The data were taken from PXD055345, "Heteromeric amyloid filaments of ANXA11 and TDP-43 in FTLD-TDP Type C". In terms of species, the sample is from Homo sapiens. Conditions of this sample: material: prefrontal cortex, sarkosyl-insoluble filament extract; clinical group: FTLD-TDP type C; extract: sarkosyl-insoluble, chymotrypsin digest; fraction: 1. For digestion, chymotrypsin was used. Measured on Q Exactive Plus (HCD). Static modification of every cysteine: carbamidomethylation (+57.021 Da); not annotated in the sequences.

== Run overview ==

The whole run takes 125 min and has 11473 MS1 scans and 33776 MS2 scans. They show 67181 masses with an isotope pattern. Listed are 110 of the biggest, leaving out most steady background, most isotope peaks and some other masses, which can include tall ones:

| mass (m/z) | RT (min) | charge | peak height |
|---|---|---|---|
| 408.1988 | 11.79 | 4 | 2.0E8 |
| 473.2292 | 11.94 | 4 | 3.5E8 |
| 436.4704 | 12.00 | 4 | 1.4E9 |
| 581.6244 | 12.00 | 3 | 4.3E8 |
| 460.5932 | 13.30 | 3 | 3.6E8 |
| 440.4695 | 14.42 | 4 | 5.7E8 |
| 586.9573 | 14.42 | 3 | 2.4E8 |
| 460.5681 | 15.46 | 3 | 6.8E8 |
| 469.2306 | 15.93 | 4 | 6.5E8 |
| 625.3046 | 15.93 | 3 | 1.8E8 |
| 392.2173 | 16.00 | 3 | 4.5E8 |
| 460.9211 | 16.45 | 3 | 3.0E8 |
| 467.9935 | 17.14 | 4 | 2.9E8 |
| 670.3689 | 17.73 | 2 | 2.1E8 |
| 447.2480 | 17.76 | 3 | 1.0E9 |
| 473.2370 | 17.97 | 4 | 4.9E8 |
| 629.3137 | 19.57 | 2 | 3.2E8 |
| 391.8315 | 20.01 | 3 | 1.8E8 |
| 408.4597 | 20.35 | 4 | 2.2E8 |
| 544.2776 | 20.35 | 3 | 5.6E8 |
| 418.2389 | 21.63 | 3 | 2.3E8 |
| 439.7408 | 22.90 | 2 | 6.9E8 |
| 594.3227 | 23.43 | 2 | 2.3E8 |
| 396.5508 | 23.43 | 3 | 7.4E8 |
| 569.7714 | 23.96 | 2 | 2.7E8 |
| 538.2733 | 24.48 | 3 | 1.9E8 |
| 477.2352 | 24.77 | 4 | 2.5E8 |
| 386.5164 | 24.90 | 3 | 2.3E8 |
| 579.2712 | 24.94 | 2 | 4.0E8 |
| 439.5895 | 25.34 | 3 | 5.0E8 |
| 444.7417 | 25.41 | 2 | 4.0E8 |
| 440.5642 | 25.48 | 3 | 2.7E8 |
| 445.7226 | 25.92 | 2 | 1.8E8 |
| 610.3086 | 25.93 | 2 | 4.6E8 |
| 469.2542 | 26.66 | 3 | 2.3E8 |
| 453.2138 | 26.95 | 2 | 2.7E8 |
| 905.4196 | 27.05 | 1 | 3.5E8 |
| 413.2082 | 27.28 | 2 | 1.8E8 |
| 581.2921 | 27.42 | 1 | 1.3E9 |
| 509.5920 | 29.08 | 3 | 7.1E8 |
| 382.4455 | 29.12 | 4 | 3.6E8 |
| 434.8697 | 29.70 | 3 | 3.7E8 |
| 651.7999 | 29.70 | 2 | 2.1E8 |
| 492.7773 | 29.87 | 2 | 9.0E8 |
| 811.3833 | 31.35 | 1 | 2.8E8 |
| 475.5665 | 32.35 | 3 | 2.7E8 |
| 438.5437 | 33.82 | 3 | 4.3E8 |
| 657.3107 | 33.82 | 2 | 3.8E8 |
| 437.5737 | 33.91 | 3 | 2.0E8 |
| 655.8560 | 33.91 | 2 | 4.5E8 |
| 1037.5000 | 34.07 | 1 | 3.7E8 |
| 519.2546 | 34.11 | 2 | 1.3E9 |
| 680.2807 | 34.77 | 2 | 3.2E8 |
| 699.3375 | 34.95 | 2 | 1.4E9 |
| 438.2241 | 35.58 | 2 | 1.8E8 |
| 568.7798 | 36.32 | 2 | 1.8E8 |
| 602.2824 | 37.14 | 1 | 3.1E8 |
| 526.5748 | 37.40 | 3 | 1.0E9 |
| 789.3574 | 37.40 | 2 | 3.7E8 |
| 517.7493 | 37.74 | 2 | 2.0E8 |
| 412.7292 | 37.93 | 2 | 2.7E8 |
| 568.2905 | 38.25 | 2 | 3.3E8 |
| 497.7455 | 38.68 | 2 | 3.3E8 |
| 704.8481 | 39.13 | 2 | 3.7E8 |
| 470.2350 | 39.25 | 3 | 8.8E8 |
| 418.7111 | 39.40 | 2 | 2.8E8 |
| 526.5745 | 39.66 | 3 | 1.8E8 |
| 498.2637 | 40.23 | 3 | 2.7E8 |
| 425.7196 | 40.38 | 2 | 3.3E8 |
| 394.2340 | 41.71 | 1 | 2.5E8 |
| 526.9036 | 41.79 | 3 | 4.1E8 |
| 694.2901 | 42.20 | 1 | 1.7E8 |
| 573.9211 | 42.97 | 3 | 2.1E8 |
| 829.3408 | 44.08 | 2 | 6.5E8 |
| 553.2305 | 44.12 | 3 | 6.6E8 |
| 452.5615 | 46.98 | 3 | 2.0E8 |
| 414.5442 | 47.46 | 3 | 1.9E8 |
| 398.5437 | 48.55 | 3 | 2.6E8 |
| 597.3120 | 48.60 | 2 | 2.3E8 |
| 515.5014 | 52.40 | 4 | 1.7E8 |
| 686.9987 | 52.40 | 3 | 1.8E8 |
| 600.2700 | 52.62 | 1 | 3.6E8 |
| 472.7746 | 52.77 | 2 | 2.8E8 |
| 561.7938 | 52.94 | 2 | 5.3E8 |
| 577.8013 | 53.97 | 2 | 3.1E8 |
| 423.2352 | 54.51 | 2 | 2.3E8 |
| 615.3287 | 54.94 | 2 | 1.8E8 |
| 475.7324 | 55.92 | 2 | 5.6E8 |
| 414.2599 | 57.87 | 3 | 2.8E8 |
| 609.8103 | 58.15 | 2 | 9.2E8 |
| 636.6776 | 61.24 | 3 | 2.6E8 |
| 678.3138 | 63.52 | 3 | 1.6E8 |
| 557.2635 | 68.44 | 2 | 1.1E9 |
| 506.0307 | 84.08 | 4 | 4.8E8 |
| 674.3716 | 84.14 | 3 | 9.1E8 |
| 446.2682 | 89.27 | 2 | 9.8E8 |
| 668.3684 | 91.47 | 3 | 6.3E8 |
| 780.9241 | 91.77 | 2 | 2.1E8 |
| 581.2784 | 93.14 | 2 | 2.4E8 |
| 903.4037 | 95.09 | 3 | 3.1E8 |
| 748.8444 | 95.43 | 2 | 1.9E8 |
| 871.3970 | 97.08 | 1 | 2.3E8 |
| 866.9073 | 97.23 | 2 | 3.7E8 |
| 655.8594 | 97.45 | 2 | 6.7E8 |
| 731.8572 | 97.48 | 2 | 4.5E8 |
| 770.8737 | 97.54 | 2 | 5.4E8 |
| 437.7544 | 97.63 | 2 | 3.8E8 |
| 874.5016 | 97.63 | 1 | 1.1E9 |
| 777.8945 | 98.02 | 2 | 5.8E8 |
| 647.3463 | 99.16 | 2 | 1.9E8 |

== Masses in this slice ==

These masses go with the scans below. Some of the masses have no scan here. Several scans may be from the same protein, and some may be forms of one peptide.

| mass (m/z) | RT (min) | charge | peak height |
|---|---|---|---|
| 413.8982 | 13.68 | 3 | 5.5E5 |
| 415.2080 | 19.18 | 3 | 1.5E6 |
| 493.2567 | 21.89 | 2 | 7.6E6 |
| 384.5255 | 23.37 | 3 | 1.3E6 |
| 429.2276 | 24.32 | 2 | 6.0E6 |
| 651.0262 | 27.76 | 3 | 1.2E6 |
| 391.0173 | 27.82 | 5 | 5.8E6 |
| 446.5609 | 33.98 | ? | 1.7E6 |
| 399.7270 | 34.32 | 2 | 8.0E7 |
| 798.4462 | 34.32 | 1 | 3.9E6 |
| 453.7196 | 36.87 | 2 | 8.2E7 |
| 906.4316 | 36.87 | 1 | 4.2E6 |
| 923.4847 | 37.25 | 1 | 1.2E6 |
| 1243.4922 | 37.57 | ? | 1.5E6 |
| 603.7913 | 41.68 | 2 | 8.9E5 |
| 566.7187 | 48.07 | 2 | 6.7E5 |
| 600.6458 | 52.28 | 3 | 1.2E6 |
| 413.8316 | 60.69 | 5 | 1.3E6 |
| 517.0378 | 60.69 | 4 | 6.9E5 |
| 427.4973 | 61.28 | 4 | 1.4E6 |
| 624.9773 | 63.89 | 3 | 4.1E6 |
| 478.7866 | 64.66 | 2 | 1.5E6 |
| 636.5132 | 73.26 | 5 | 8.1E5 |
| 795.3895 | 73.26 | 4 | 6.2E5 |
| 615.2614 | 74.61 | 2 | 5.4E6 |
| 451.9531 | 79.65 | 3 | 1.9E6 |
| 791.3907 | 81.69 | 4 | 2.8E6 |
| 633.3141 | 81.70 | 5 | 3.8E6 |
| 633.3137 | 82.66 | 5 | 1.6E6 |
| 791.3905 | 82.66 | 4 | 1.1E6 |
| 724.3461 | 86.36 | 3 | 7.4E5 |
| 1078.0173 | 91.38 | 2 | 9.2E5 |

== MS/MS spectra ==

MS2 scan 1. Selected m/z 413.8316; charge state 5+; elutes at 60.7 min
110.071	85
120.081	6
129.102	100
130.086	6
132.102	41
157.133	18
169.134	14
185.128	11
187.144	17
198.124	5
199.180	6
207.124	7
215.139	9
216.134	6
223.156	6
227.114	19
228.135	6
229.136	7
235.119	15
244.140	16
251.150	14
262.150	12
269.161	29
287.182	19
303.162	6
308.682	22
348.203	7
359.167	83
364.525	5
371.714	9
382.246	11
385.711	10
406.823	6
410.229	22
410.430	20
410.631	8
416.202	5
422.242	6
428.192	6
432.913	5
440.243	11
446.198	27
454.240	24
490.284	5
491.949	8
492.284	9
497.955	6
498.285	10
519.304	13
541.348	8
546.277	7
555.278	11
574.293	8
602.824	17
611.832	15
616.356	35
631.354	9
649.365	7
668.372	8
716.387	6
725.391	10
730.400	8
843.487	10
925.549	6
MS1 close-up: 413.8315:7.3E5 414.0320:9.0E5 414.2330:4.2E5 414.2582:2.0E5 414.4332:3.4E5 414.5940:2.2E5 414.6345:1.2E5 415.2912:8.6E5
Assigned peaks:
- 132.102: y1 +L
- 269.161: y2 +H
- 382.246: y3 +I
- 519.304: y4 +H
- 616.356: y5 +P
- 308.682: y5++
- 730.400: y6 +N
- 843.487: y7 +L
- 422.242: y7++
- 497.955: y13+++
- 244.140: b2 +SR
- 359.167: b3 +N[Deamidated]
- 446.198: b4 +S
- 574.293: b5 +K
- 385.711: b7++ +PV
- 454.240: b8++ +H
- 303.162: b8+++
- 611.832: b11++ +TTI
- 668.372: b12++ +L
- 725.391: b13++ +N
- 251.150: y2-H2O
- 227.114: b2-NH3
- 428.192: b4-H2O
- 602.824: b11-H2O++
- 716.387: b13-H2O++
- 410.229: parent-H2O^5
- 410.430: parent-NH3^5
- 187.144: int TI-CO
- 198.124: int SK-H2O
- 207.124: int PH-CO
- 215.139: int TI
- 216.134: int SK
- 228.135: int LN
- 235.119: int PH
- 348.203: int PHI
- 649.365: int PVHTTI
- 110.071: immonium H
- 410.631: parent-NH3^5 isotope
- 498.285: y13+++ isotope
Best match: SRN[Deamidated]SKPVHTTILNPHIHL
Reliability: 0.98
Other possibilities: none found
From: Calcium/calmodulin-dependent protein kinase type II subunit alpha (CAMK2A, Q9UQM7)

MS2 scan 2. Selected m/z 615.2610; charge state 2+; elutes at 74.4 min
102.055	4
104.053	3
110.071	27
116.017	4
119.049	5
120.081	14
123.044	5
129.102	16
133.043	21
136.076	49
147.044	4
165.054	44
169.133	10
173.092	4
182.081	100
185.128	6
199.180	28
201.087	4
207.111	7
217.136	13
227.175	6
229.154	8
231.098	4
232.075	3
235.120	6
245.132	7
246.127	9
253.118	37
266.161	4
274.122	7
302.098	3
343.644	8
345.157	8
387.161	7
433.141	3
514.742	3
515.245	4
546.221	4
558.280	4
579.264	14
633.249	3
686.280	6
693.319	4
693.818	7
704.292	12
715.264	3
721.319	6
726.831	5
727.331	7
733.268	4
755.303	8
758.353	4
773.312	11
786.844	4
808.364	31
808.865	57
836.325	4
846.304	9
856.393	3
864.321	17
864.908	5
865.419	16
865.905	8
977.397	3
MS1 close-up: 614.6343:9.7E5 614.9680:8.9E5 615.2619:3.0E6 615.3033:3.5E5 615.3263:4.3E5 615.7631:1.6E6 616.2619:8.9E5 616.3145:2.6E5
Assigned peaks:
- 182.081: y1 +Y
- 253.118: y2 +A
- 245.132: b2 +LM
- 546.221: b5 +GDE
- 633.249: b6 +S
- 704.292: b7 +A
- 864.321: b8 +C
- 977.397: b9 +I
- 686.280: b7-H2O
- 846.304: b8-H2O
- 217.136: a2
- 836.325: a8
- 302.098: int GDE
- 345.157: int ACI
- 433.141: int MGDE
- 102.055: immonium E
- 104.053: immonium M
- 133.043: immonium C(cam)
- 136.076: immonium Y
Best match: LMGDESACIAY
Reliability: 0.99
Other possibilities: none found
From: Calcium/calmodulin-dependent protein kinase type II subunit alpha (CAMK2A, Q9UQM7)

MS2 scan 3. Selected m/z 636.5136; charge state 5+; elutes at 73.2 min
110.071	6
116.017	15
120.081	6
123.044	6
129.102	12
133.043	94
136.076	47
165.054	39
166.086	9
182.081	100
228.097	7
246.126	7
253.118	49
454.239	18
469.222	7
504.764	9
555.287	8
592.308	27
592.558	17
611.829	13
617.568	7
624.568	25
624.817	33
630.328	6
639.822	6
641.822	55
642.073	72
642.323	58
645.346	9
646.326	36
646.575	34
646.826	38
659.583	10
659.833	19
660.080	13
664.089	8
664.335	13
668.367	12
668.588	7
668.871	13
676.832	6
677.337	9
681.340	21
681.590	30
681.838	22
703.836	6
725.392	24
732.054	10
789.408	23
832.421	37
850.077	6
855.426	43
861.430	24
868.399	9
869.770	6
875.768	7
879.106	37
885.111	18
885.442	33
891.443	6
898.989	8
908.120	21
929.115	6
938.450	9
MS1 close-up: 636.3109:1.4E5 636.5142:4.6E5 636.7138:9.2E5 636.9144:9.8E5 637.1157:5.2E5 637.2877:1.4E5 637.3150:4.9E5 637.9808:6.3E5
Against scan 1, this peptide measures about 1113.41 Da heavier. Shared peaks include that scan's b8++, b11++, b12++ and b13++.
Assigned peaks:
- 182.081: y1 +Y
- 253.118: y2 +A
- 454.239: b8++
- 504.764: b9++ +T
- 555.287: b10++ +T
- 611.829: b11++ +I
- 668.367: b12++ +L
- 725.392: b13++ +N
- 898.989: b16++ +PHI
- 645.346: b17+++ +H
- 732.054: b19+++ +LM[Oxidation]
- 789.408: b21+++ +GD
- 832.421: b22+++ +E
- 861.430: b23+++ +S
- 885.111: b24+++ +A
- 938.450: b25+++ +C
- 110.071: immonium H
- 133.043: immonium C(cam)
- 136.076: immonium Y
- 668.871: b12++ isotope
- 885.442: b24+++ isotope
Best match: SRN[Deamidated]SKPVHTTILNPHIHLM[Oxidation]GDESACIAY
Reliability: 0.85
Other possibilities: none found
From: Calcium/calmodulin-dependent protein kinase type II subunit alpha (CAMK2A, Q9UQM7)

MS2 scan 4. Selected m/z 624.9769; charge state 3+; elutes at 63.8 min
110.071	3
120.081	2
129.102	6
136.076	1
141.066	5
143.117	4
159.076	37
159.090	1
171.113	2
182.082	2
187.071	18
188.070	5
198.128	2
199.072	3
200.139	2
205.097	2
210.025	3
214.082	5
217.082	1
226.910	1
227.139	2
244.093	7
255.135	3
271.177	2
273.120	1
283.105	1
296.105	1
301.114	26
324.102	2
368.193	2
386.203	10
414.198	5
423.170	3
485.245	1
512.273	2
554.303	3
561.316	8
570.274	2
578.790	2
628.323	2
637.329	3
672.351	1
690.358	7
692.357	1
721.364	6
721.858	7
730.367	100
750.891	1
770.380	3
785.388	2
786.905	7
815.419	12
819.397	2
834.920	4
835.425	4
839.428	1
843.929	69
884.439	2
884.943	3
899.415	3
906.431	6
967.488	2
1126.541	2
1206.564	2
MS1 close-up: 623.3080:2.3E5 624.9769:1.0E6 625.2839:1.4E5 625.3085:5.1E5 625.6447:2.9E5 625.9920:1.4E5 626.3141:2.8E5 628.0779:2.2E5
Assigned peaks:
- 205.097: y1 +W
- 561.316: y4 +TRV
- 690.358: y5 +E
- 819.397: y6 +E
- 906.431: y7 +S
- 1206.564: y10 +TAQ
- 730.367: y12++ +PR
- 786.905: y13++ +I
- 815.419: y14++ +G
- 843.929: y15++ +G
- 187.071: b2 +DA
- 244.093: b3 +G
- 301.114: b4 +G
- 414.198: b5 +I
- 839.428: b9
- 967.488: b10 +Q
- 785.388: b15++
- 834.920: b16++ +V
- 672.351: y5-H2O
- 721.364: y12-H2O++
- 721.858: y12-NH3++
- 835.425: y15-NH3++
- 283.105: b4-H2O
- 159.076: a2
- 273.120: a4
- 386.203: a5
- 143.117: int GI-CO
- 171.113: int GI
- 199.072: int SE-H2O
- 217.082: int SE
- 554.303: int PRTAQ
- 159.090: immonium W
Best match: DAGGIPRTAQSEETRVW
Reliability: 0.99
Other possibilities: none found
From: Calcium/calmodulin-dependent protein kinase type II subunit alpha (CAMK2A, Q9UQM7)

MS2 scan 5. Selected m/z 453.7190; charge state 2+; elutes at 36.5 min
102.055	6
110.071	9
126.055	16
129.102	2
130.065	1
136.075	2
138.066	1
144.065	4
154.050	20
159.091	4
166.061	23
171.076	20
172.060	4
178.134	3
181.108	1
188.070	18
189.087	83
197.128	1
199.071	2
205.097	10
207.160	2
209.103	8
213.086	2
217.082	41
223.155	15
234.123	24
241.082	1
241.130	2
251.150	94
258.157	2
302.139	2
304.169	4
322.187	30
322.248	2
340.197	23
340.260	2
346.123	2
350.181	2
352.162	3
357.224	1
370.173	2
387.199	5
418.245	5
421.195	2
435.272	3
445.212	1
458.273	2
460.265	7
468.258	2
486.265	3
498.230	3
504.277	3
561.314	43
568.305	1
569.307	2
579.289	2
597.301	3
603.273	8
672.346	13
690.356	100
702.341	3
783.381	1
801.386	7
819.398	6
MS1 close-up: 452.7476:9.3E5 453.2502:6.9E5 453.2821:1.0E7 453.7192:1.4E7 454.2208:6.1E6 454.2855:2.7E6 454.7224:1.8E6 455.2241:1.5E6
Relative to scan 4, the neutral mass is about 966.49 Da lighter. Recurring here: scan 4's y1, y4, y5 and y6. Moved by the same mass, divided by the ion's charge: scan 4's b15++ to 302.139 (b5++ here).
Assigned peaks:
- 205.097: y1 +W
- 304.169: y2 +V
- 460.265: y3 +R
- 561.314: y4 +T
- 690.356: y5 +E
- 819.398: y6 +E
- 217.082: b2 +SE
- 346.123: b3 +E
- 603.273: b5 +TR
- 302.139: b5++
- 702.341: b6 +V
- 672.346: y5-H2O
- 801.386: y6-H2O
- 199.071: b2-H2O
- 189.087: a2
- 258.157: int TR
- 357.224: int TRV
- 387.199: int ETR
- 486.265: int ETRV
- 102.055: immonium E
- 159.091: immonium W
Best match: SEETRVW
Reliability: 0.99
Other possibilities: none found
From: Calcium/calmodulin-dependent protein kinase type II subunit alpha (CAMK2A, Q9UQM7) (or a close relative)

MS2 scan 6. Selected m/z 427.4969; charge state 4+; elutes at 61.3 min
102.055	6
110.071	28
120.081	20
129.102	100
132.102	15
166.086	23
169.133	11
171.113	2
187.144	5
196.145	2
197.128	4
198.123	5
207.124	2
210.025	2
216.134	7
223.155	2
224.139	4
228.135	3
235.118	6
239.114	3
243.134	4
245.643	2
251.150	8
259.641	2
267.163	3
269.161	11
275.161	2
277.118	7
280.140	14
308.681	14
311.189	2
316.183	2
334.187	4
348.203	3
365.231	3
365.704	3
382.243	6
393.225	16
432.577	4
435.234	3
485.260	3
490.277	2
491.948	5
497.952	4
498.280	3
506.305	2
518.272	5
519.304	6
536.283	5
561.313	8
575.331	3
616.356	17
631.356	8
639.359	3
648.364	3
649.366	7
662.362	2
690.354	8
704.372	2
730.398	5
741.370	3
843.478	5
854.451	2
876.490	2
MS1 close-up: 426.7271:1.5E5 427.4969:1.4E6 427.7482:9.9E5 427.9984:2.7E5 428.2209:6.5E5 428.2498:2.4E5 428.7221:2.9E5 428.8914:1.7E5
Against scan 1, this peptide measures about 358.16 Da lighter. The peaks in common include scan 1's y2, y3, y4, y5, y5++, y6, y7 and y13+++. Shifted by that mass, divided by the ion's charge: that scan's b5 to 216.134 (b2 here), b8++ to 275.161 (b5++ here).
Assigned peaks:
- 132.102: y1 +L
- 269.161: y2 +H
- 382.243: y3 +I
- 519.304: y4 +H
- 616.356: y5 +P
- 308.681: y5++
- 730.398: y6 +N
- 365.704: y6++
- 843.478: y7 +L
- 648.364: y11++
- 432.577: y11+++
- 497.952: y13+++ +PV
- 216.134: b2 +SK
- 275.161: b5++ +PVH
- 251.150: y2-H2O
- 639.359: y11-H2O++
- 198.123: b2-H2O
- 334.187: int PVH
- 348.203: int PHI
- 435.234: int PVHT
- 485.260: int PHIH
- 536.283: int PVHTT
- 649.366: int PVHTTI
- 110.071: immonium H
Best match: SKPVHTTILNPHIHL
Reliability: 0.99
Other possibilities: none found
From: Calcium/calmodulin-dependent protein kinase type II subunit alpha (CAMK2A, Q9UQM7)

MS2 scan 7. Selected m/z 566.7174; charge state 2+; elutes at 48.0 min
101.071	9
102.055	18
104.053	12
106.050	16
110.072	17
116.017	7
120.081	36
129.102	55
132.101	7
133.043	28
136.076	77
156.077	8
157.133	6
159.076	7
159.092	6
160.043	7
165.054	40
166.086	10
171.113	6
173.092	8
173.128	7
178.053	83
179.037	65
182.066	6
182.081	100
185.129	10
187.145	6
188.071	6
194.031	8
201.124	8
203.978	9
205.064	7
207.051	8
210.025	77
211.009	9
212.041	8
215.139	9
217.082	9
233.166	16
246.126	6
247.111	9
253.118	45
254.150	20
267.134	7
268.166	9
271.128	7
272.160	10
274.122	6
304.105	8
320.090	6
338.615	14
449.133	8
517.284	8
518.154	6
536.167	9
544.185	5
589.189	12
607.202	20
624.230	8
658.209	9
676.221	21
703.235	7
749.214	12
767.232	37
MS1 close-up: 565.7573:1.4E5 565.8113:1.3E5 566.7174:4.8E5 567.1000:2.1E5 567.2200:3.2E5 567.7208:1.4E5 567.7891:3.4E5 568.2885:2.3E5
Relative to scan 2, this peptide measures about 97.09 Da lighter. Recurring here: scan 2's y1 and y2. Shifted by that mass: that scan's b5 to 449.133 (b4 here), b6 to 536.167 (b5 here), b7 to 607.202 (b6 here), b8 to 767.232 (b7 here).
Assigned peaks:
- 182.081: y1 +Y
- 253.118: y2 +A
- 205.064: b2 +M[Oxidation]G
- 320.090: b3 +D
- 449.133: b4 +E
- 536.167: b5 +S
- 607.202: b6 +A
- 767.232: b7 +C
- 518.154: b5-H2O
- 589.189: b6-H2O
- 703.235: b7-CH4SO
- 102.055: immonium E
- 104.053: immonium M
- 133.043: immonium C(cam)
- 136.076: immonium Y
Best match: M[Oxidation]GDESACIAY
Reliability: 0.99
Other possibilities: none found
From: Calcium/calmodulin-dependent protein kinase type II subunit alpha (CAMK2A, Q9UQM7)

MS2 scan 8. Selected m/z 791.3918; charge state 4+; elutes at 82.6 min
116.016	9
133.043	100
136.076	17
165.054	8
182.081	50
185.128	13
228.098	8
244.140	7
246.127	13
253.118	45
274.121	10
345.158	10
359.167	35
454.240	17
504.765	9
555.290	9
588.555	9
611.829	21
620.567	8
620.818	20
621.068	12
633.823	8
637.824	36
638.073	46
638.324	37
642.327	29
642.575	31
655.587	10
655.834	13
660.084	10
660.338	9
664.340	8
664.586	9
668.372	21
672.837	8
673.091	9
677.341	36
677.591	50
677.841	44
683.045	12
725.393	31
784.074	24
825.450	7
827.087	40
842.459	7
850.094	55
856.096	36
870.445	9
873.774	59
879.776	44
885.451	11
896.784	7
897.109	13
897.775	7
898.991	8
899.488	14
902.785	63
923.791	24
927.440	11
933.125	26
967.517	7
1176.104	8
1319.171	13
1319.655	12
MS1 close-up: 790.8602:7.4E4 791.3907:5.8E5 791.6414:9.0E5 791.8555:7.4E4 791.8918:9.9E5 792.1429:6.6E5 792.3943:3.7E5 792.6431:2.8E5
Relative to scan 3, this peptide measures about 15.99 Da lighter. Shared peaks include scan 3's b9++, b10++, b11++, b12++, b13++, b16++, y1 and y2. Shifted by that mass, divided by the ion's charge: that scan's b21+++ to 784.074, b22+++ to 827.087, b23+++ to 856.096, b24+++ to 879.776, b25+++ to 933.125.
Assigned peaks:
- 182.081: y1 +Y
- 253.118: y2 +A
- 244.140: b2 +SR
- 359.167: b3 +N[Deamidated]
- 454.240: b8++
- 504.765: b9++ +T
- 555.290: b10++ +T
- 611.829: b11++ +I
- 668.372: b12++ +L
- 725.393: b13++ +N
- 898.991: b16++ +PHI
- 967.517: b17++ +H
- 683.045: b18+++ +L
- 784.074: b21+++ +MGD
- 827.087: b22+++ +E
- 856.096: b23+++ +S
- 1319.171: b24++ +A
- 879.776: b24+++
- 933.125: b25+++ +C
- 345.158: int ACI
- 133.043: immonium C(cam)
- 136.076: immonium Y
- 899.488: b16++ isotope
Best match: SRN[Deamidated]SKPVHTTILNPHIHLMGDESACIAY
Reliability: 0.95
Other possibilities: none found
From: Calcium/calmodulin-dependent protein kinase type II subunit alpha (CAMK2A, Q9UQM7)

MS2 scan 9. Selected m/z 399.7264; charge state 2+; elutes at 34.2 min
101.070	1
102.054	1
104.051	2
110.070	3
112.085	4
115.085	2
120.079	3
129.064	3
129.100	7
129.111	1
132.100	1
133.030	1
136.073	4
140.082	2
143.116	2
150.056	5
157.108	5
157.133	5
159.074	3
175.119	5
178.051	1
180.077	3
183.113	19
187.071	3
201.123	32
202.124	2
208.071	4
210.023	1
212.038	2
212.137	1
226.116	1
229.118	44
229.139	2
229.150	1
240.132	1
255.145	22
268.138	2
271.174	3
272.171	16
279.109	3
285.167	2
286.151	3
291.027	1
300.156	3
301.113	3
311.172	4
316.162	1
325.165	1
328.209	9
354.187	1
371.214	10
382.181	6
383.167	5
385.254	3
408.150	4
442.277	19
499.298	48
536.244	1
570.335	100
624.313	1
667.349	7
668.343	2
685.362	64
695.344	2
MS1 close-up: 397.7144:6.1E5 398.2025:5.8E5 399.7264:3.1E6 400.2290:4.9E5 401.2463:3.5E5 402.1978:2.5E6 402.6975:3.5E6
Assigned peaks:
- 175.119: y1 +R
- 272.171: y2 +P
- 385.254: y3 +I
- 442.277: y4 +G
- 499.298: y5 +G
- 570.335: y6 +A
- 685.362: y7 +D
- 229.118: b2 +LD
- 300.156: b3 +A
- 157.108: y1-H2O
- 255.145: y2-NH3
- 667.349: y7-H2O
- 201.123: a2
- 187.071: int DA
- 301.113: int DAGG
- 112.085: immonium R-NH3
Best match: LDAGGIPR
Reliability: 0.99
Other possibilities: none found
From: Calcium/calmodulin-dependent protein kinase type II subunit alpha (CAMK2A, Q9UQM7)

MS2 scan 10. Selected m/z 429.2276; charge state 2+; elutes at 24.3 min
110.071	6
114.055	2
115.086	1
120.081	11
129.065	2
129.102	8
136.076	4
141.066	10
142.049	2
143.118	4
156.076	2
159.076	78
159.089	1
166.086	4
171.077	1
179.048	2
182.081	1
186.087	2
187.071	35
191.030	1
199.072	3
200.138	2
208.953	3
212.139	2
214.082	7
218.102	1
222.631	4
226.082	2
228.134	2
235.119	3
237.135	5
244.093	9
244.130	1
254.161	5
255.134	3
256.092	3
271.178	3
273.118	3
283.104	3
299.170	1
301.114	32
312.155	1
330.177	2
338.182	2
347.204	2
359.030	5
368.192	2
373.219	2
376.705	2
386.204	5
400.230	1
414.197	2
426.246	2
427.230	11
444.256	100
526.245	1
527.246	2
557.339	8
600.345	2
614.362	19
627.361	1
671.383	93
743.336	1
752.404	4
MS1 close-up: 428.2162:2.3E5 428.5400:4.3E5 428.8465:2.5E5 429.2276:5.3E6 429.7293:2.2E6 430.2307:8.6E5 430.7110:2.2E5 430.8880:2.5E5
Against scan 4, this peptide measures about 1015.47 Da lighter. Shared peaks include scan 4's b2, b3, b4 and b5. Moved by the same mass, divided by the ion's charge: scan 4's y12++ to 222.631 (y4++ here).
Assigned peaks:
- 347.204: y3 +RTA
- 444.256: y4 +P
- 222.631: y4++
- 557.339: y5 +I
- 614.362: y6 +G
- 671.383: y7 +G
- 187.071: b2 +DA
- 244.093: b3 +G
- 301.114: b4 +G
- 414.197: b5 +I
- 330.177: y3-NH3
- 426.246: y4-H2O
- 427.230: y4-NH3
- 299.170: y6-NH3++
- 226.082: b3-H2O
- 283.104: b4-H2O
- 159.076: a2
- 273.118: a4
- 386.204: a5
- 129.065: int AG
- 186.087: int AGG
- 228.134: int GGI
- 254.161: int PR
Best match: DAGGIPRTA
Reliability: 0.98
Other possibilities: none found
From: Calcium/calmodulin-dependent protein kinase type II subunit alpha (CAMK2A, Q9UQM7)

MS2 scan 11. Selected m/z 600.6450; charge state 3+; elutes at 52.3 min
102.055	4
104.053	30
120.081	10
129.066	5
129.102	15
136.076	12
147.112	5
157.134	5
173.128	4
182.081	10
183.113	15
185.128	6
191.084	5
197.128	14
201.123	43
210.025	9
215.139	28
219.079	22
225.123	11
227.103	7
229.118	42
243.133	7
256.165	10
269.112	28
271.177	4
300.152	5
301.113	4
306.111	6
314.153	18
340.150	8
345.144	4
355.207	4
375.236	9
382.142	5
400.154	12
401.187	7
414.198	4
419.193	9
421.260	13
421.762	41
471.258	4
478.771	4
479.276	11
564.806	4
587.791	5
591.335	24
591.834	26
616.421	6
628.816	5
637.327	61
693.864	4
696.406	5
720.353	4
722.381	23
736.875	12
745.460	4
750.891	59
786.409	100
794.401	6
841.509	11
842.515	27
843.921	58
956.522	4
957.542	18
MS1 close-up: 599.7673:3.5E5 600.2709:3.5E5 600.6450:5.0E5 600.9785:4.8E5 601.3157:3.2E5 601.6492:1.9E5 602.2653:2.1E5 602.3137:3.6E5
Assigned peaks:
- 375.236: y3 +TRV
- 720.353: y6 +SEE
- 637.327: y11++
- 693.864: y12++ +I
- 722.381: y13++ +G
- 750.891: y14++ +G
- 786.409: y15++ +A
- 843.921: y16++ +D
- 229.118: b2 +LD
- 300.152: b3 +A
- 414.198: b5 +GG
- 628.816: y11-NH3++
- 201.123: a2
- 129.066: int AG
- 301.113: int DAGG
- 355.207: int PRT
- 102.055: immonium E
Best match: LDAGGIPRTAQSEETRV
Reliability: 0.99
Other possibilities: none found
From: Calcium/calmodulin-dependent protein kinase type II subunit alpha (CAMK2A, Q9UQM7)

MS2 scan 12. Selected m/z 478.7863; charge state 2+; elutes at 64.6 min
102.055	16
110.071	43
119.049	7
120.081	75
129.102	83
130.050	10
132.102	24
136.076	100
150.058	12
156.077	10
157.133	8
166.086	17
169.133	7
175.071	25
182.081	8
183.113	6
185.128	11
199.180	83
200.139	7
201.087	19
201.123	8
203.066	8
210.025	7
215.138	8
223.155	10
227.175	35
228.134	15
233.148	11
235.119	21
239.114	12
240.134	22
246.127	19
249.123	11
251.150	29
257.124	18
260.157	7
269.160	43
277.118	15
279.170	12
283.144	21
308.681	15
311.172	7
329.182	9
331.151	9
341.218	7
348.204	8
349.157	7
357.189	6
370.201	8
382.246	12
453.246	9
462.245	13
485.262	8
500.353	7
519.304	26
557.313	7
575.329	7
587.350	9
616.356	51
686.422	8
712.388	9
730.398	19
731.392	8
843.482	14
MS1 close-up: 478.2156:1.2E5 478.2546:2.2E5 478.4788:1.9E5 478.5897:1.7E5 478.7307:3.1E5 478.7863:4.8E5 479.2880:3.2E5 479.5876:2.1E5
Against scan 6, this peptide measures about 750.40 Da lighter. Shared peaks include scan 6's y1, y2, y3, y4, y5, y5++, y6 and y7.
Assigned peaks:
- 132.102: y1 +L
- 269.160: y2 +H
- 382.246: y3 +I
- 519.304: y4 +H
- 260.157: y4++
- 616.356: y5 +P
- 308.681: y5++
- 730.398: y6 +N
- 843.482: y7 +L
- 227.175: b2 +IL
- 341.218: b3 +N
- 575.329: b5 +PH
- 251.150: y2-H2O
- 357.189: y6-NH3++
- 557.313: b5-H2O
- 199.180: a2
- 348.204: int PHI
- 462.245: int LNPH
- 485.262: int PHIH
- 110.071: immonium H
Best match: ILNPHIHL
Reliability: 0.99
Other possibilities: none found
From: Calcium/calmodulin-dependent protein kinase type II subunit alpha (CAMK2A, Q9UQM7)

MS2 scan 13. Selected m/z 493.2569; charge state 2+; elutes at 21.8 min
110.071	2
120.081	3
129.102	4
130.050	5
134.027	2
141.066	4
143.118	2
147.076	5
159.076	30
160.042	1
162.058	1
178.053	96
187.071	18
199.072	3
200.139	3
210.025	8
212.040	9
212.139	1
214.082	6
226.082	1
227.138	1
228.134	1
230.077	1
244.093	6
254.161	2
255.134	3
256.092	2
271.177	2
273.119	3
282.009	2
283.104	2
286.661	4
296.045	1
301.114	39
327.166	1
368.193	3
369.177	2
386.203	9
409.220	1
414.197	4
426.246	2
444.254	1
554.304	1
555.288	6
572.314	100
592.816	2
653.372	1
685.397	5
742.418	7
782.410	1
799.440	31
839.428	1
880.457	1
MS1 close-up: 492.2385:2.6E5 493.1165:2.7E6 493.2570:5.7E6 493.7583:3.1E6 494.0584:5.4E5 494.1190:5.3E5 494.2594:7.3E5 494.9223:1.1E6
Against scan 10, the neutral mass is about 128.06 Da heavier. Recurring here: that scan's b2, b3, b4 and b5. Shifted by that mass, divided by the ion's charge: scan 10's y4 to 572.314 (y5 here), y4++ to 286.661 (y5++ here), y5 to 685.397 (y6 here), y6 to 742.418 (y7 here), y7 to 799.440 (y8 here).
Assigned peaks:
- 147.076: y1 +Q
- 572.314: y5
- 286.661: y5++
- 685.397: y6 +I
- 742.418: y7 +G
- 799.440: y8 +G
- 187.071: b2 +DA
- 244.093: b3 +G
- 301.114: b4 +G
- 414.197: b5 +I
- 839.428: b9
- 130.050: y1-NH3
- 554.304: y5-H2O
- 555.288: y5-NH3
- 782.410: y8-NH3
- 226.082: b3-H2O
- 283.104: b4-H2O
- 159.076: a2
- 273.119: a4
- 386.203: a5
- 228.134: int GGI
- 254.161: int PR
- 426.246: int PRTA
Best match: DAGGIPRTAQ
Reliability: 0.99
Other possibilities: none found
From: Calcium/calmodulin-dependent protein kinase type II subunit alpha (CAMK2A, Q9UQM7)

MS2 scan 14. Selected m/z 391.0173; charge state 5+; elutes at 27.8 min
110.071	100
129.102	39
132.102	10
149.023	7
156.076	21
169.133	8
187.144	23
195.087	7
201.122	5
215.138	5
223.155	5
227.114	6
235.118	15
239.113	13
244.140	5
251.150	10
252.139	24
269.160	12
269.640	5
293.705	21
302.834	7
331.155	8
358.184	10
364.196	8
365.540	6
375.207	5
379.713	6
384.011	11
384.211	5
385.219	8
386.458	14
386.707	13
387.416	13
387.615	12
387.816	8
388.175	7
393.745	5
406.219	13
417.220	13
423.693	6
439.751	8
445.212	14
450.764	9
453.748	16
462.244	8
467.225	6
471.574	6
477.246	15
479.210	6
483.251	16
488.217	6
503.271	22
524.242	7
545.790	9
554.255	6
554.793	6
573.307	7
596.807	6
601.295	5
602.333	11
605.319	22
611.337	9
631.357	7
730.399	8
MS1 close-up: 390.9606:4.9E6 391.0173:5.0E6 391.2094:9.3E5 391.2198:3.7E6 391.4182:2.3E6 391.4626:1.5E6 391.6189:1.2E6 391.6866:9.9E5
Relative to scan 1, this peptide measures about 114.07 Da lighter. The peaks in common include scan 1's b2. Moved by the same mass, divided by the ion's charge: scan 1's b11++ to 554.793 (b10++ here), b12++ to 611.337 (b11++ here).
Assigned peaks:
- 156.076: y1 +H
- 269.160: y2 +I
- 406.219: y3 +H
- 503.271: y4 +P
- 252.139: y4++
- 730.399: y6 +LN
- 244.140: b2 +SR
- 358.184: b3 +N
- 445.212: b4 +S
- 573.307: b5 +K
- 385.219: b7++ +PV
- 453.748: b8++ +H
- 302.834: b8+++
- 554.793: b10++ +TT
- 611.337: b11++ +I
- 251.150: y2-H2O
- 227.114: b2-NH3
- 545.790: b10-H2O++
- 602.333: b11-H2O++
- 417.220: a4
- 387.416: parent-H2O^5
- 387.615: parent-NH3^5
- 187.144: int TI-CO
- 215.138: int TI
- 235.118: int PH
- 239.113: int HT
- 462.244: int LNPH
- 110.071: immonium H
- 387.816: parent-NH3^5 isotope
Best match: SRNSKPVHTTILNPHIH
Reliability: 0.99
Other possibilities: none found
From: Calcium/calmodulin-dependent protein kinase type II subunit alpha (CAMK2A, Q9UQM7)

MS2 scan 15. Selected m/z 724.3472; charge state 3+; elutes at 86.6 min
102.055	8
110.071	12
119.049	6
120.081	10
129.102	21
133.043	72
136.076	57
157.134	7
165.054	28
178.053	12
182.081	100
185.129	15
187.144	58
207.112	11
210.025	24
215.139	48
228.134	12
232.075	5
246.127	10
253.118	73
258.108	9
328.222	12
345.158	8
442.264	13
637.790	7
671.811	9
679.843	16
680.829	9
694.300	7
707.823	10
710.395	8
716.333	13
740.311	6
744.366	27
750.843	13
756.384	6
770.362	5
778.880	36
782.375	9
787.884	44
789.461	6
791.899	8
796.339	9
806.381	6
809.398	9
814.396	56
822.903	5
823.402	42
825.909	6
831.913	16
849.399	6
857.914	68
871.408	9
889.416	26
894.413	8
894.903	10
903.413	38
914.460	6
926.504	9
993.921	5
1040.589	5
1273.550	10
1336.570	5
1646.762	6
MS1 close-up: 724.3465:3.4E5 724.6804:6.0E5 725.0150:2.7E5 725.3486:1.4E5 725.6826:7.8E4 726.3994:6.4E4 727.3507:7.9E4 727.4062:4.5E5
Relative to scan 8, the neutral mass is about 991.52 Da lighter. The peaks in common include scan 8's y1 and y2. Shifted by that mass, divided by the ion's charge: that scan's b24++ to 823.402 (b15++ here).
Assigned peaks:
- 182.081: y1 +Y
- 253.118: y2 +A
- 215.139: b2 +TI
- 328.222: b3 +L
- 442.264: b4 +N
- 789.461: b7 +PHI
- 679.843: b12++
- 744.366: b13++ +E
- 787.884: b14++ +S
- 823.402: b15++ +A
- 903.413: b16++ +C
- 778.880: b14-H2O++
- 814.396: b15-H2O++
- 894.413: b16-H2O++
- 894.903: b16-NH3++
- 187.144: a2
- 157.134: int IA-CO
- 185.129: int IA
- 228.134: int LN
- 232.075: int AC
- 345.158: int ACI
- 102.055: immonium E
- 110.071: immonium H
- 133.043: immonium C(cam)
- 136.076: immonium Y
Best match: TILNPHIHLM[Oxidation]GDESACIAY
Reliability: 0.98
Other possibilities: none found
From: Calcium/calmodulin-dependent protein kinase type II subunit alpha (CAMK2A, Q9UQM7)

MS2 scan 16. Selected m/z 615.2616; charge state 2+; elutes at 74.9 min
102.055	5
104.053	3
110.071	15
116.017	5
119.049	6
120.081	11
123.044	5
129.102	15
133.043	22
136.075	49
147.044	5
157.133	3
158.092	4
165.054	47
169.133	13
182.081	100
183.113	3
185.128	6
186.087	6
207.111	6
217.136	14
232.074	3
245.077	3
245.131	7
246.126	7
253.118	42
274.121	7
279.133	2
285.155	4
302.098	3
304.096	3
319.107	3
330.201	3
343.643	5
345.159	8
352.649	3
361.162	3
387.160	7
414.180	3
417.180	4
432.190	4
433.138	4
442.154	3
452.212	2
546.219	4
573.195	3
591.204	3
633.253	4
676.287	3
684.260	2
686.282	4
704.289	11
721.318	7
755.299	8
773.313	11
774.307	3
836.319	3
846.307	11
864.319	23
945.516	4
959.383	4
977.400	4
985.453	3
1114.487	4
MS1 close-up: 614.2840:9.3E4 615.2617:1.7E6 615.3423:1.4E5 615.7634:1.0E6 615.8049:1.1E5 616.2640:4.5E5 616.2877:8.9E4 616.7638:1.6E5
Same precursor as scan 2. Recurring here: that scan's b2, b5, b6, b7, b8, b9, y1 and y2.
Assigned peaks:
- 182.081: y1 +Y
- 253.118: y2 +A
- 245.131: b2 +LM
- 417.180: b4 +GD
- 546.219: b5 +E
- 633.253: b6 +S
- 704.289: b7 +A
- 864.319: b8 +C
- 977.400: b9 +I
- 686.282: b7-H2O
- 846.307: b8-H2O
- 959.383: b9-H2O
- 217.136: a2
- 157.133: int IA-CO
- 185.128: int IA
- 232.074: int AC
- 245.077: int DE
- 246.126: int CI-CO
- 274.121: int CI
- 302.098: int GDE
- 304.096: int MGD
- 319.107: int SAC
- 345.159: int ACI
- 432.190: int SACI
- 433.138: int MGDE
- 102.055: immonium E
- 104.053: immonium M
- 133.043: immonium C(cam)
- 136.075: immonium Y
Best match: LMGDESACIAY
Reliability: 0.99
Other possibilities: none found
From: Calcium/calmodulin-dependent protein kinase type II subunit alpha (CAMK2A, Q9UQM7)

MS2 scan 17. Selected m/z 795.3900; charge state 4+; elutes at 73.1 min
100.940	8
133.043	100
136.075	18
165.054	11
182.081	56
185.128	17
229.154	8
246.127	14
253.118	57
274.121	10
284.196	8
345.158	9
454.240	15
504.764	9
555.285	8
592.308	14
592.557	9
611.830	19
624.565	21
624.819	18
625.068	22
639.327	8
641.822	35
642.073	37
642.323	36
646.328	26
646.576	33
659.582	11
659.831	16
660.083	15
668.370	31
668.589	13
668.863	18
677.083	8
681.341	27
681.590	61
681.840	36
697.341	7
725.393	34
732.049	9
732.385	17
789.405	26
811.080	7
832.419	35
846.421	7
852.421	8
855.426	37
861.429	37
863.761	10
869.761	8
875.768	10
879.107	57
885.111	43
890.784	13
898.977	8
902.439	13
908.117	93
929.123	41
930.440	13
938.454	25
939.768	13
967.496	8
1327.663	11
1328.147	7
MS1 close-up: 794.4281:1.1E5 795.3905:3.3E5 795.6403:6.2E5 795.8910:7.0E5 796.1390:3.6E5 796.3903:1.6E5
The same neutral mass as scan 3, in a different charge state and at about the same time. Shared peaks include scan 3's b19+++, b21+++, b22+++, b23+++, b24+++, b25+++, y1 and y2.
Assigned peaks:
- 182.081: y1 +Y
- 253.118: y2 +A
- 454.240: b8++
- 504.764: b9++ +T
- 555.285: b10++ +T
- 611.830: b11++ +I
- 668.370: b12++ +L
- 725.393: b13++ +N
- 732.049: b19+++
- 789.405: b21+++ +GD
- 832.419: b22+++ +E
- 861.429: b23+++ +S
- 885.111: b24+++ +A
- 938.454: b25+++ +C
- 345.158: int ACI
- 133.043: immonium C(cam)
- 136.075: immonium Y
- 732.385: b19+++ isotope
Best match: SRN[Deamidated]SKPVHTTILNPHIHLM[Oxidation]GDESACIAY
Reliability: 0.85
Other possibilities: none found
From: Calcium/calmodulin-dependent protein kinase type II subunit alpha (CAMK2A, Q9UQM7)

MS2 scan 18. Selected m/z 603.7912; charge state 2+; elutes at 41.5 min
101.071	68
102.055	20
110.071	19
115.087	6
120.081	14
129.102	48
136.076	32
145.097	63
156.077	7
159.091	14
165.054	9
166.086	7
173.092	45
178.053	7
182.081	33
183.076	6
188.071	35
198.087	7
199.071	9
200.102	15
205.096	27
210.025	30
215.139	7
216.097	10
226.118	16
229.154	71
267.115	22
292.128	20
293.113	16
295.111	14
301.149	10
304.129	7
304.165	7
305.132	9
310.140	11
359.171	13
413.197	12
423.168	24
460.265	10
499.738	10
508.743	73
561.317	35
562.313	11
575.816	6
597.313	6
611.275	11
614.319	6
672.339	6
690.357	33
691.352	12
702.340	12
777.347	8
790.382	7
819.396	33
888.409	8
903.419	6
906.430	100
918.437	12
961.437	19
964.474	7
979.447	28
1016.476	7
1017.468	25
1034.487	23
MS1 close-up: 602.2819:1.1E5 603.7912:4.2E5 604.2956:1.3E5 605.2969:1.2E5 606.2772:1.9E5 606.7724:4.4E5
Compared with scan 5, the neutral mass is about 300.14 Da heavier. Recurring here: that scan's y1, y2, y3, y4, y5 and y6. Shifted by that mass: scan 5's b5 to 903.419 (b8 here).
Assigned peaks:
- 205.096: y1 +W
- 304.165: y2 +V
- 460.265: y3 +R
- 561.317: y4 +T
- 690.357: y5 +E
- 819.396: y6 +E
- 906.430: y7 +S
- 1034.487: y8 +Q
- 173.092: b2 +TA
- 301.149: b3 +Q
- 903.419: b8
- 672.339: y5-H2O
- 1016.476: y8-H2O
- 1017.468: y8-NH3
- 508.743: y8-H2O++
- 145.097: a2
- 198.087: int QS-H2O
- 200.102: int AQ
- 216.097: int QS
- 101.071: immonium Q
- 102.055: immonium E
- 159.091: immonium W
Best match: TAQSEETRVW
Reliability: 0.99
Other possibilities: none found
From: Calcium/calmodulin-dependent protein kinase type II subunit alpha (CAMK2A, Q9UQM7)

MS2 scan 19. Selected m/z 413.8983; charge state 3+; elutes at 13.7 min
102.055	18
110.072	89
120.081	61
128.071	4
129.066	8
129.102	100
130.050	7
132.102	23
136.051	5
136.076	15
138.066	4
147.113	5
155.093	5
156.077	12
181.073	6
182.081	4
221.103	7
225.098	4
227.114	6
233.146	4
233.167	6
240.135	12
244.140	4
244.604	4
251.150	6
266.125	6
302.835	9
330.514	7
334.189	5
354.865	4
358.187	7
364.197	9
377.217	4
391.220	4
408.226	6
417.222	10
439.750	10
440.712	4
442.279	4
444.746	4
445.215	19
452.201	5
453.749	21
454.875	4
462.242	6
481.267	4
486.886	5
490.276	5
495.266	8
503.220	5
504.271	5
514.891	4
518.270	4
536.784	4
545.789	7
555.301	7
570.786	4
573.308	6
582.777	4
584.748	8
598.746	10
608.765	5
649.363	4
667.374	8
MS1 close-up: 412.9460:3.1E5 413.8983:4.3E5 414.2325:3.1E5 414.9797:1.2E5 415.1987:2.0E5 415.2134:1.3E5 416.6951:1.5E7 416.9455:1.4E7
Relative to scan 14, the neutral mass is about 711.38 Da lighter. The peaks in common include scan 14's b2, b3, b4, b5 and b8++.
Assigned peaks:
- 132.102: y1 +I
- 233.146: y2 +T
- 667.374: y6
- 334.189: y6++
- 244.140: b2 +SR
- 358.187: b3 +N
- 445.215: b4 +S
- 573.308: b5 +K
- 453.749: b8++ +PVH
- 504.271: b9++ +T
- 649.363: y6-H2O
- 227.114: b2-NH3
- 555.301: b5-H2O
- 444.746: b8-H2O++
- 495.266: b9-H2O++
- 545.789: b10-H2O++
- 417.222: a4
- 408.226: parent-NH3+++
- 110.072: immonium H
Best match: SRNSKPVHTTI
Reliability: 0.99
Other possibilities: none found
From: Calcium/calmodulin-dependent protein kinase type II subunit alpha (CAMK2A, Q9UQM7)

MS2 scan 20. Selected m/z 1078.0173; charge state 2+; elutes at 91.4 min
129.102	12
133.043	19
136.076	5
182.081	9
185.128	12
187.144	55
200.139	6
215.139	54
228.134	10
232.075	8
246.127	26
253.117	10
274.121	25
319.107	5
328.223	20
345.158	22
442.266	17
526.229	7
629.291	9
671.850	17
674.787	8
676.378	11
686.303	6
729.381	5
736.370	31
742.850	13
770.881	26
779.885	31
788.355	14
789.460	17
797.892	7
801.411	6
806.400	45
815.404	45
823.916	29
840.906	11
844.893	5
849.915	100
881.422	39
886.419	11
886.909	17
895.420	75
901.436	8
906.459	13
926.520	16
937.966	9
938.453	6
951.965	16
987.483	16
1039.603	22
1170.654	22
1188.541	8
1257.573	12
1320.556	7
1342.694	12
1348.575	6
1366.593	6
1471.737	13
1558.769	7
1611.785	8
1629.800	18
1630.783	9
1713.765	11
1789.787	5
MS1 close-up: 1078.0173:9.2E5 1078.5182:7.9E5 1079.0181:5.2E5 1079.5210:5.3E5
Compared with scan 15, the neutral mass is about 16.00 Da lighter. The peaks in common include scan 15's b2, b3, b4, b7, y1 and y2. Moved by the same mass, divided by the ion's charge: that scan's b12++ to 671.850, b13++ to 736.370, b14++ to 779.885, b15++ to 815.404, b16++ to 895.420.
Assigned peaks:
- 182.081: y1 +Y
- 253.117: y2 +A
- 526.229: y4 +CI
- 1713.765: y15
- 215.139: b2 +TI
- 328.223: b3 +L
- 442.266: b4 +N
- 676.378: b6 +PH
- 789.460: b7 +I
- 926.520: b8 +H
- 1039.603: b9 +L
- 1170.654: b10 +M
- 1342.694: b12 +GD
- 671.850: b12++
- 1471.737: b13 +E
- 736.370: b13++
- 1558.769: b14 +S
- 779.885: b14++
- 1629.800: b15 +A
- 815.404: b15++
- 895.420: b16++ +C
- 951.965: b17++ +I
- 987.483: b18++ +A
- 1348.575: y12-H2O
- 674.787: y12-H2O++
- 770.881: b14-H2O++
- 1611.785: b15-H2O
- 806.400: b15-H2O++
- 886.419: b16-H2O++
- 886.909: b16-NH3++
- 187.144: a2
- 185.128: int IA
- 200.139: int LN-CO
- 228.134: int LN
- 232.075: int AC
- 246.127: int CI-CO
- 274.121: int CI
- 319.107: int SAC
- 345.158: int ACI
- 729.381: int PHIHLM
- 133.043: immonium C(cam)
- 136.076: immonium Y
Best match: TILNPHIHLMGDESACIAY
Reliability: 0.99
Other possibilities: none found
From: Calcium/calmodulin-dependent protein kinase type II subunit alpha (CAMK2A, Q9UQM7)

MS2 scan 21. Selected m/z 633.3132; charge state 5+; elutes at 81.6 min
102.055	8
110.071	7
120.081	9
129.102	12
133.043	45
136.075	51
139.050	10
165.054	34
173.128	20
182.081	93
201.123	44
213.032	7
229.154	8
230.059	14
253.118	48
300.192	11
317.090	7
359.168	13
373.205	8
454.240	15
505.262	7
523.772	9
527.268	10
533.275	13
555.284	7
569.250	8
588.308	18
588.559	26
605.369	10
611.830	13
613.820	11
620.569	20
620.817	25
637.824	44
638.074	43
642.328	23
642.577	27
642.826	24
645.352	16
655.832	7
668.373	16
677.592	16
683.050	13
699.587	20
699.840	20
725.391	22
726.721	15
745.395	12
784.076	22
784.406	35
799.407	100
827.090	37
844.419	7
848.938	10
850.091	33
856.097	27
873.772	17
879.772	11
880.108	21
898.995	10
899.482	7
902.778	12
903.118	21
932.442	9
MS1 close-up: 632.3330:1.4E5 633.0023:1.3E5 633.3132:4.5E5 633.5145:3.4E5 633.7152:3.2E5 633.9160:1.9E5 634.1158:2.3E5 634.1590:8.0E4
Same neutral mass as scan 8, in a different charge state. Recurring here: scan 8's b16++, b18+++, b21+++, b22+++, b23+++, b24+++, y1 and y2.
Assigned peaks:
- 182.081: y1 +Y
- 253.118: y2 +A
- 359.168: b3 +SRN[Deamidated]
- 454.240: b8++
- 555.284: b10++ +TT
- 611.830: b11++ +I
- 668.373: b12++ +L
- 725.391: b13++ +N
- 898.995: b16++ +PHI
- 645.352: b17+++ +H
- 683.050: b18+++ +L
- 726.721: b19+++ +M
- 784.076: b21+++ +GD
- 827.090: b22+++ +E
- 856.097: b23+++ +S
- 879.772: b24+++ +A
- 102.055: immonium E
- 110.071: immonium H
- 133.043: immonium C(cam)
- 136.075: immonium Y
- 784.406: b21+++ isotope
- 880.108: b24+++ isotope
Best match: SRN[Deamidated]SKPVHTTILNPHIHLMGDESACIAY
Reliability: 0.90
Other possibilities: none found
From: Calcium/calmodulin-dependent protein kinase type II subunit alpha (CAMK2A, Q9UQM7)

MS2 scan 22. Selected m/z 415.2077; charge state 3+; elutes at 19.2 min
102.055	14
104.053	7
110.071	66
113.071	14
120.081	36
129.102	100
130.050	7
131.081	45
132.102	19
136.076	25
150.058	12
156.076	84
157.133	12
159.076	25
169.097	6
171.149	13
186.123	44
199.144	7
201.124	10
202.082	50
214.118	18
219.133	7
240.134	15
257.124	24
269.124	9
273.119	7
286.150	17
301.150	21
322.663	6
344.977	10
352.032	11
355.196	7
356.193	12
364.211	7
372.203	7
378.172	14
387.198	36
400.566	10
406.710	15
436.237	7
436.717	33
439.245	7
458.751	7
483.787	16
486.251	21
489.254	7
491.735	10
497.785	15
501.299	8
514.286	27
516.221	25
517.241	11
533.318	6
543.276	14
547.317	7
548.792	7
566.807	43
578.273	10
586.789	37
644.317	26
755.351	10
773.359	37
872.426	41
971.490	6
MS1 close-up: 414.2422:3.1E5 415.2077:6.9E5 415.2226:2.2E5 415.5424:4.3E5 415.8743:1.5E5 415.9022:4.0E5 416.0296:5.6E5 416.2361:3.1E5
Assigned peaks:
- 156.076: y1 +H
- 257.124: y2 +T
- 356.193: y3 +V
- 516.221: y4 +C
- 644.317: y5 +K
- 322.663: y5++
- 773.359: y6 +E
- 872.426: y7 +V
- 436.717: y7++
- 971.490: y8 +V
- 486.251: y8++
- 543.276: y9++ +N
- 586.789: y10++ +S
- 159.076: b2 +AS
- 273.119: b3 +N
- 755.351: y6-H2O
- 578.273: y10-NH3++
- 131.081: a2
- 171.149: int VV-CO
- 186.123: int NV-CO
- 199.144: int VV
- 201.124: int VT
- 202.082: int SN
- 214.118: int NV
- 301.150: int SNV
- 517.241: int VEKC
- 102.055: immonium E
- 110.071: immonium H
Best match: ASNVVEKCVTH
Reliability: 0.99
Other possibilities: none found
From: Pumilio homolog 1 (PUM1, Q14671) (or a close relative)

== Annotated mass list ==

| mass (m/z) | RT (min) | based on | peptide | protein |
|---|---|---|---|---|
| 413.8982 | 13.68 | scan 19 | SRNSKPVHTTI | CAMK2A |
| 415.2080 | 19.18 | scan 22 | ASNVVEKCVTH | PUM1 (or a close relative) |
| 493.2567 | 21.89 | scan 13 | DAGGIPRTAQ | CAMK2A |
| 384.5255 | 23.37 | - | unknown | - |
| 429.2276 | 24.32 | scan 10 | DAGGIPRTA | CAMK2A |
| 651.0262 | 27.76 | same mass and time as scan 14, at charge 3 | SRNSKPVHTTILNPHIH | CAMK2A |
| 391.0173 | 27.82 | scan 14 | SRNSKPVHTTILNPHIH | CAMK2A |
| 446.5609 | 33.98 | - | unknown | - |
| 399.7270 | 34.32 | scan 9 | LDAGGIPR | CAMK2A |
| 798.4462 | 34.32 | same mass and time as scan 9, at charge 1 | LDAGGIPR | CAMK2A |
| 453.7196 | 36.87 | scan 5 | SEETRVW | CAMK2A (or a close relative) |
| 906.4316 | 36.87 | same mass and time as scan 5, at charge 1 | SEETRVW | CAMK2A (or a close relative) |
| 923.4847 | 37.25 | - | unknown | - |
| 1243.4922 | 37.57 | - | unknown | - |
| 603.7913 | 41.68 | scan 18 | TAQSEETRVW | CAMK2A |
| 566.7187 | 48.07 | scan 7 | M[Oxidation]GDESACIAY | CAMK2A |
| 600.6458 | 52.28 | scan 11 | LDAGGIPRTAQSEETRV | CAMK2A |
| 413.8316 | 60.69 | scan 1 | SRN[Deamidated]SKPVHTTILNPHIHL | CAMK2A |
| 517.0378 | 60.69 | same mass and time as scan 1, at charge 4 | SRN[Deamidated]SKPVHTTILNPHIHL | CAMK2A |
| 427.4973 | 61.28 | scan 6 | SKPVHTTILNPHIHL | CAMK2A |
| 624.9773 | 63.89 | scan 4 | DAGGIPRTAQSEETRVW | CAMK2A |
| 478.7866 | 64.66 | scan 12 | ILNPHIHL | CAMK2A |
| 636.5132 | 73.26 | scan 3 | SRN[Deamidated]SKPVHTTILNPHIHLM[Oxidation]GDESACIAY | CAMK2A |
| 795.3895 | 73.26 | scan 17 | SRN[Deamidated]SKPVHTTILNPHIHLM[Oxidation]GDESACIAY | CAMK2A |
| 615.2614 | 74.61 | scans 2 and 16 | LMGDESACIAY | CAMK2A |
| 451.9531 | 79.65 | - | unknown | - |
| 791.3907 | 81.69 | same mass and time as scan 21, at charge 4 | SRN[Deamidated]SKPVHTTILNPHIHLMGDESACIAY | CAMK2A |
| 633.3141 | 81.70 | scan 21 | SRN[Deamidated]SKPVHTTILNPHIHLMGDESACIAY | CAMK2A |
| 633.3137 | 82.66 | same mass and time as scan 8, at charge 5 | SRN[Deamidated]SKPVHTTILNPHIHLMGDESACIAY | CAMK2A |
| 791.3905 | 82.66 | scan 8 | SRN[Deamidated]SKPVHTTILNPHIHLMGDESACIAY | CAMK2A |
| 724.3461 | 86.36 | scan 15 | TILNPHIHLM[Oxidation]GDESACIAY | CAMK2A |
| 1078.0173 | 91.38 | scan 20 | TILNPHIHLMGDESACIAY | CAMK2A |

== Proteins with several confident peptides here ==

- Scans 1, 2, 3, 4, 5, 6, 7, 8, 9, 10, 11, 12, 13, 14, 15, 16, 17, 18, 19, 20 and 21: 16 peptides of Calcium/calmodulin-dependent protein kinase type II subunit alpha (CAMK2A, Q9UQM7). These scans cover residues 404-431 and 438-455 of its 478 residues. 1 of the peptides could also come from a close relative.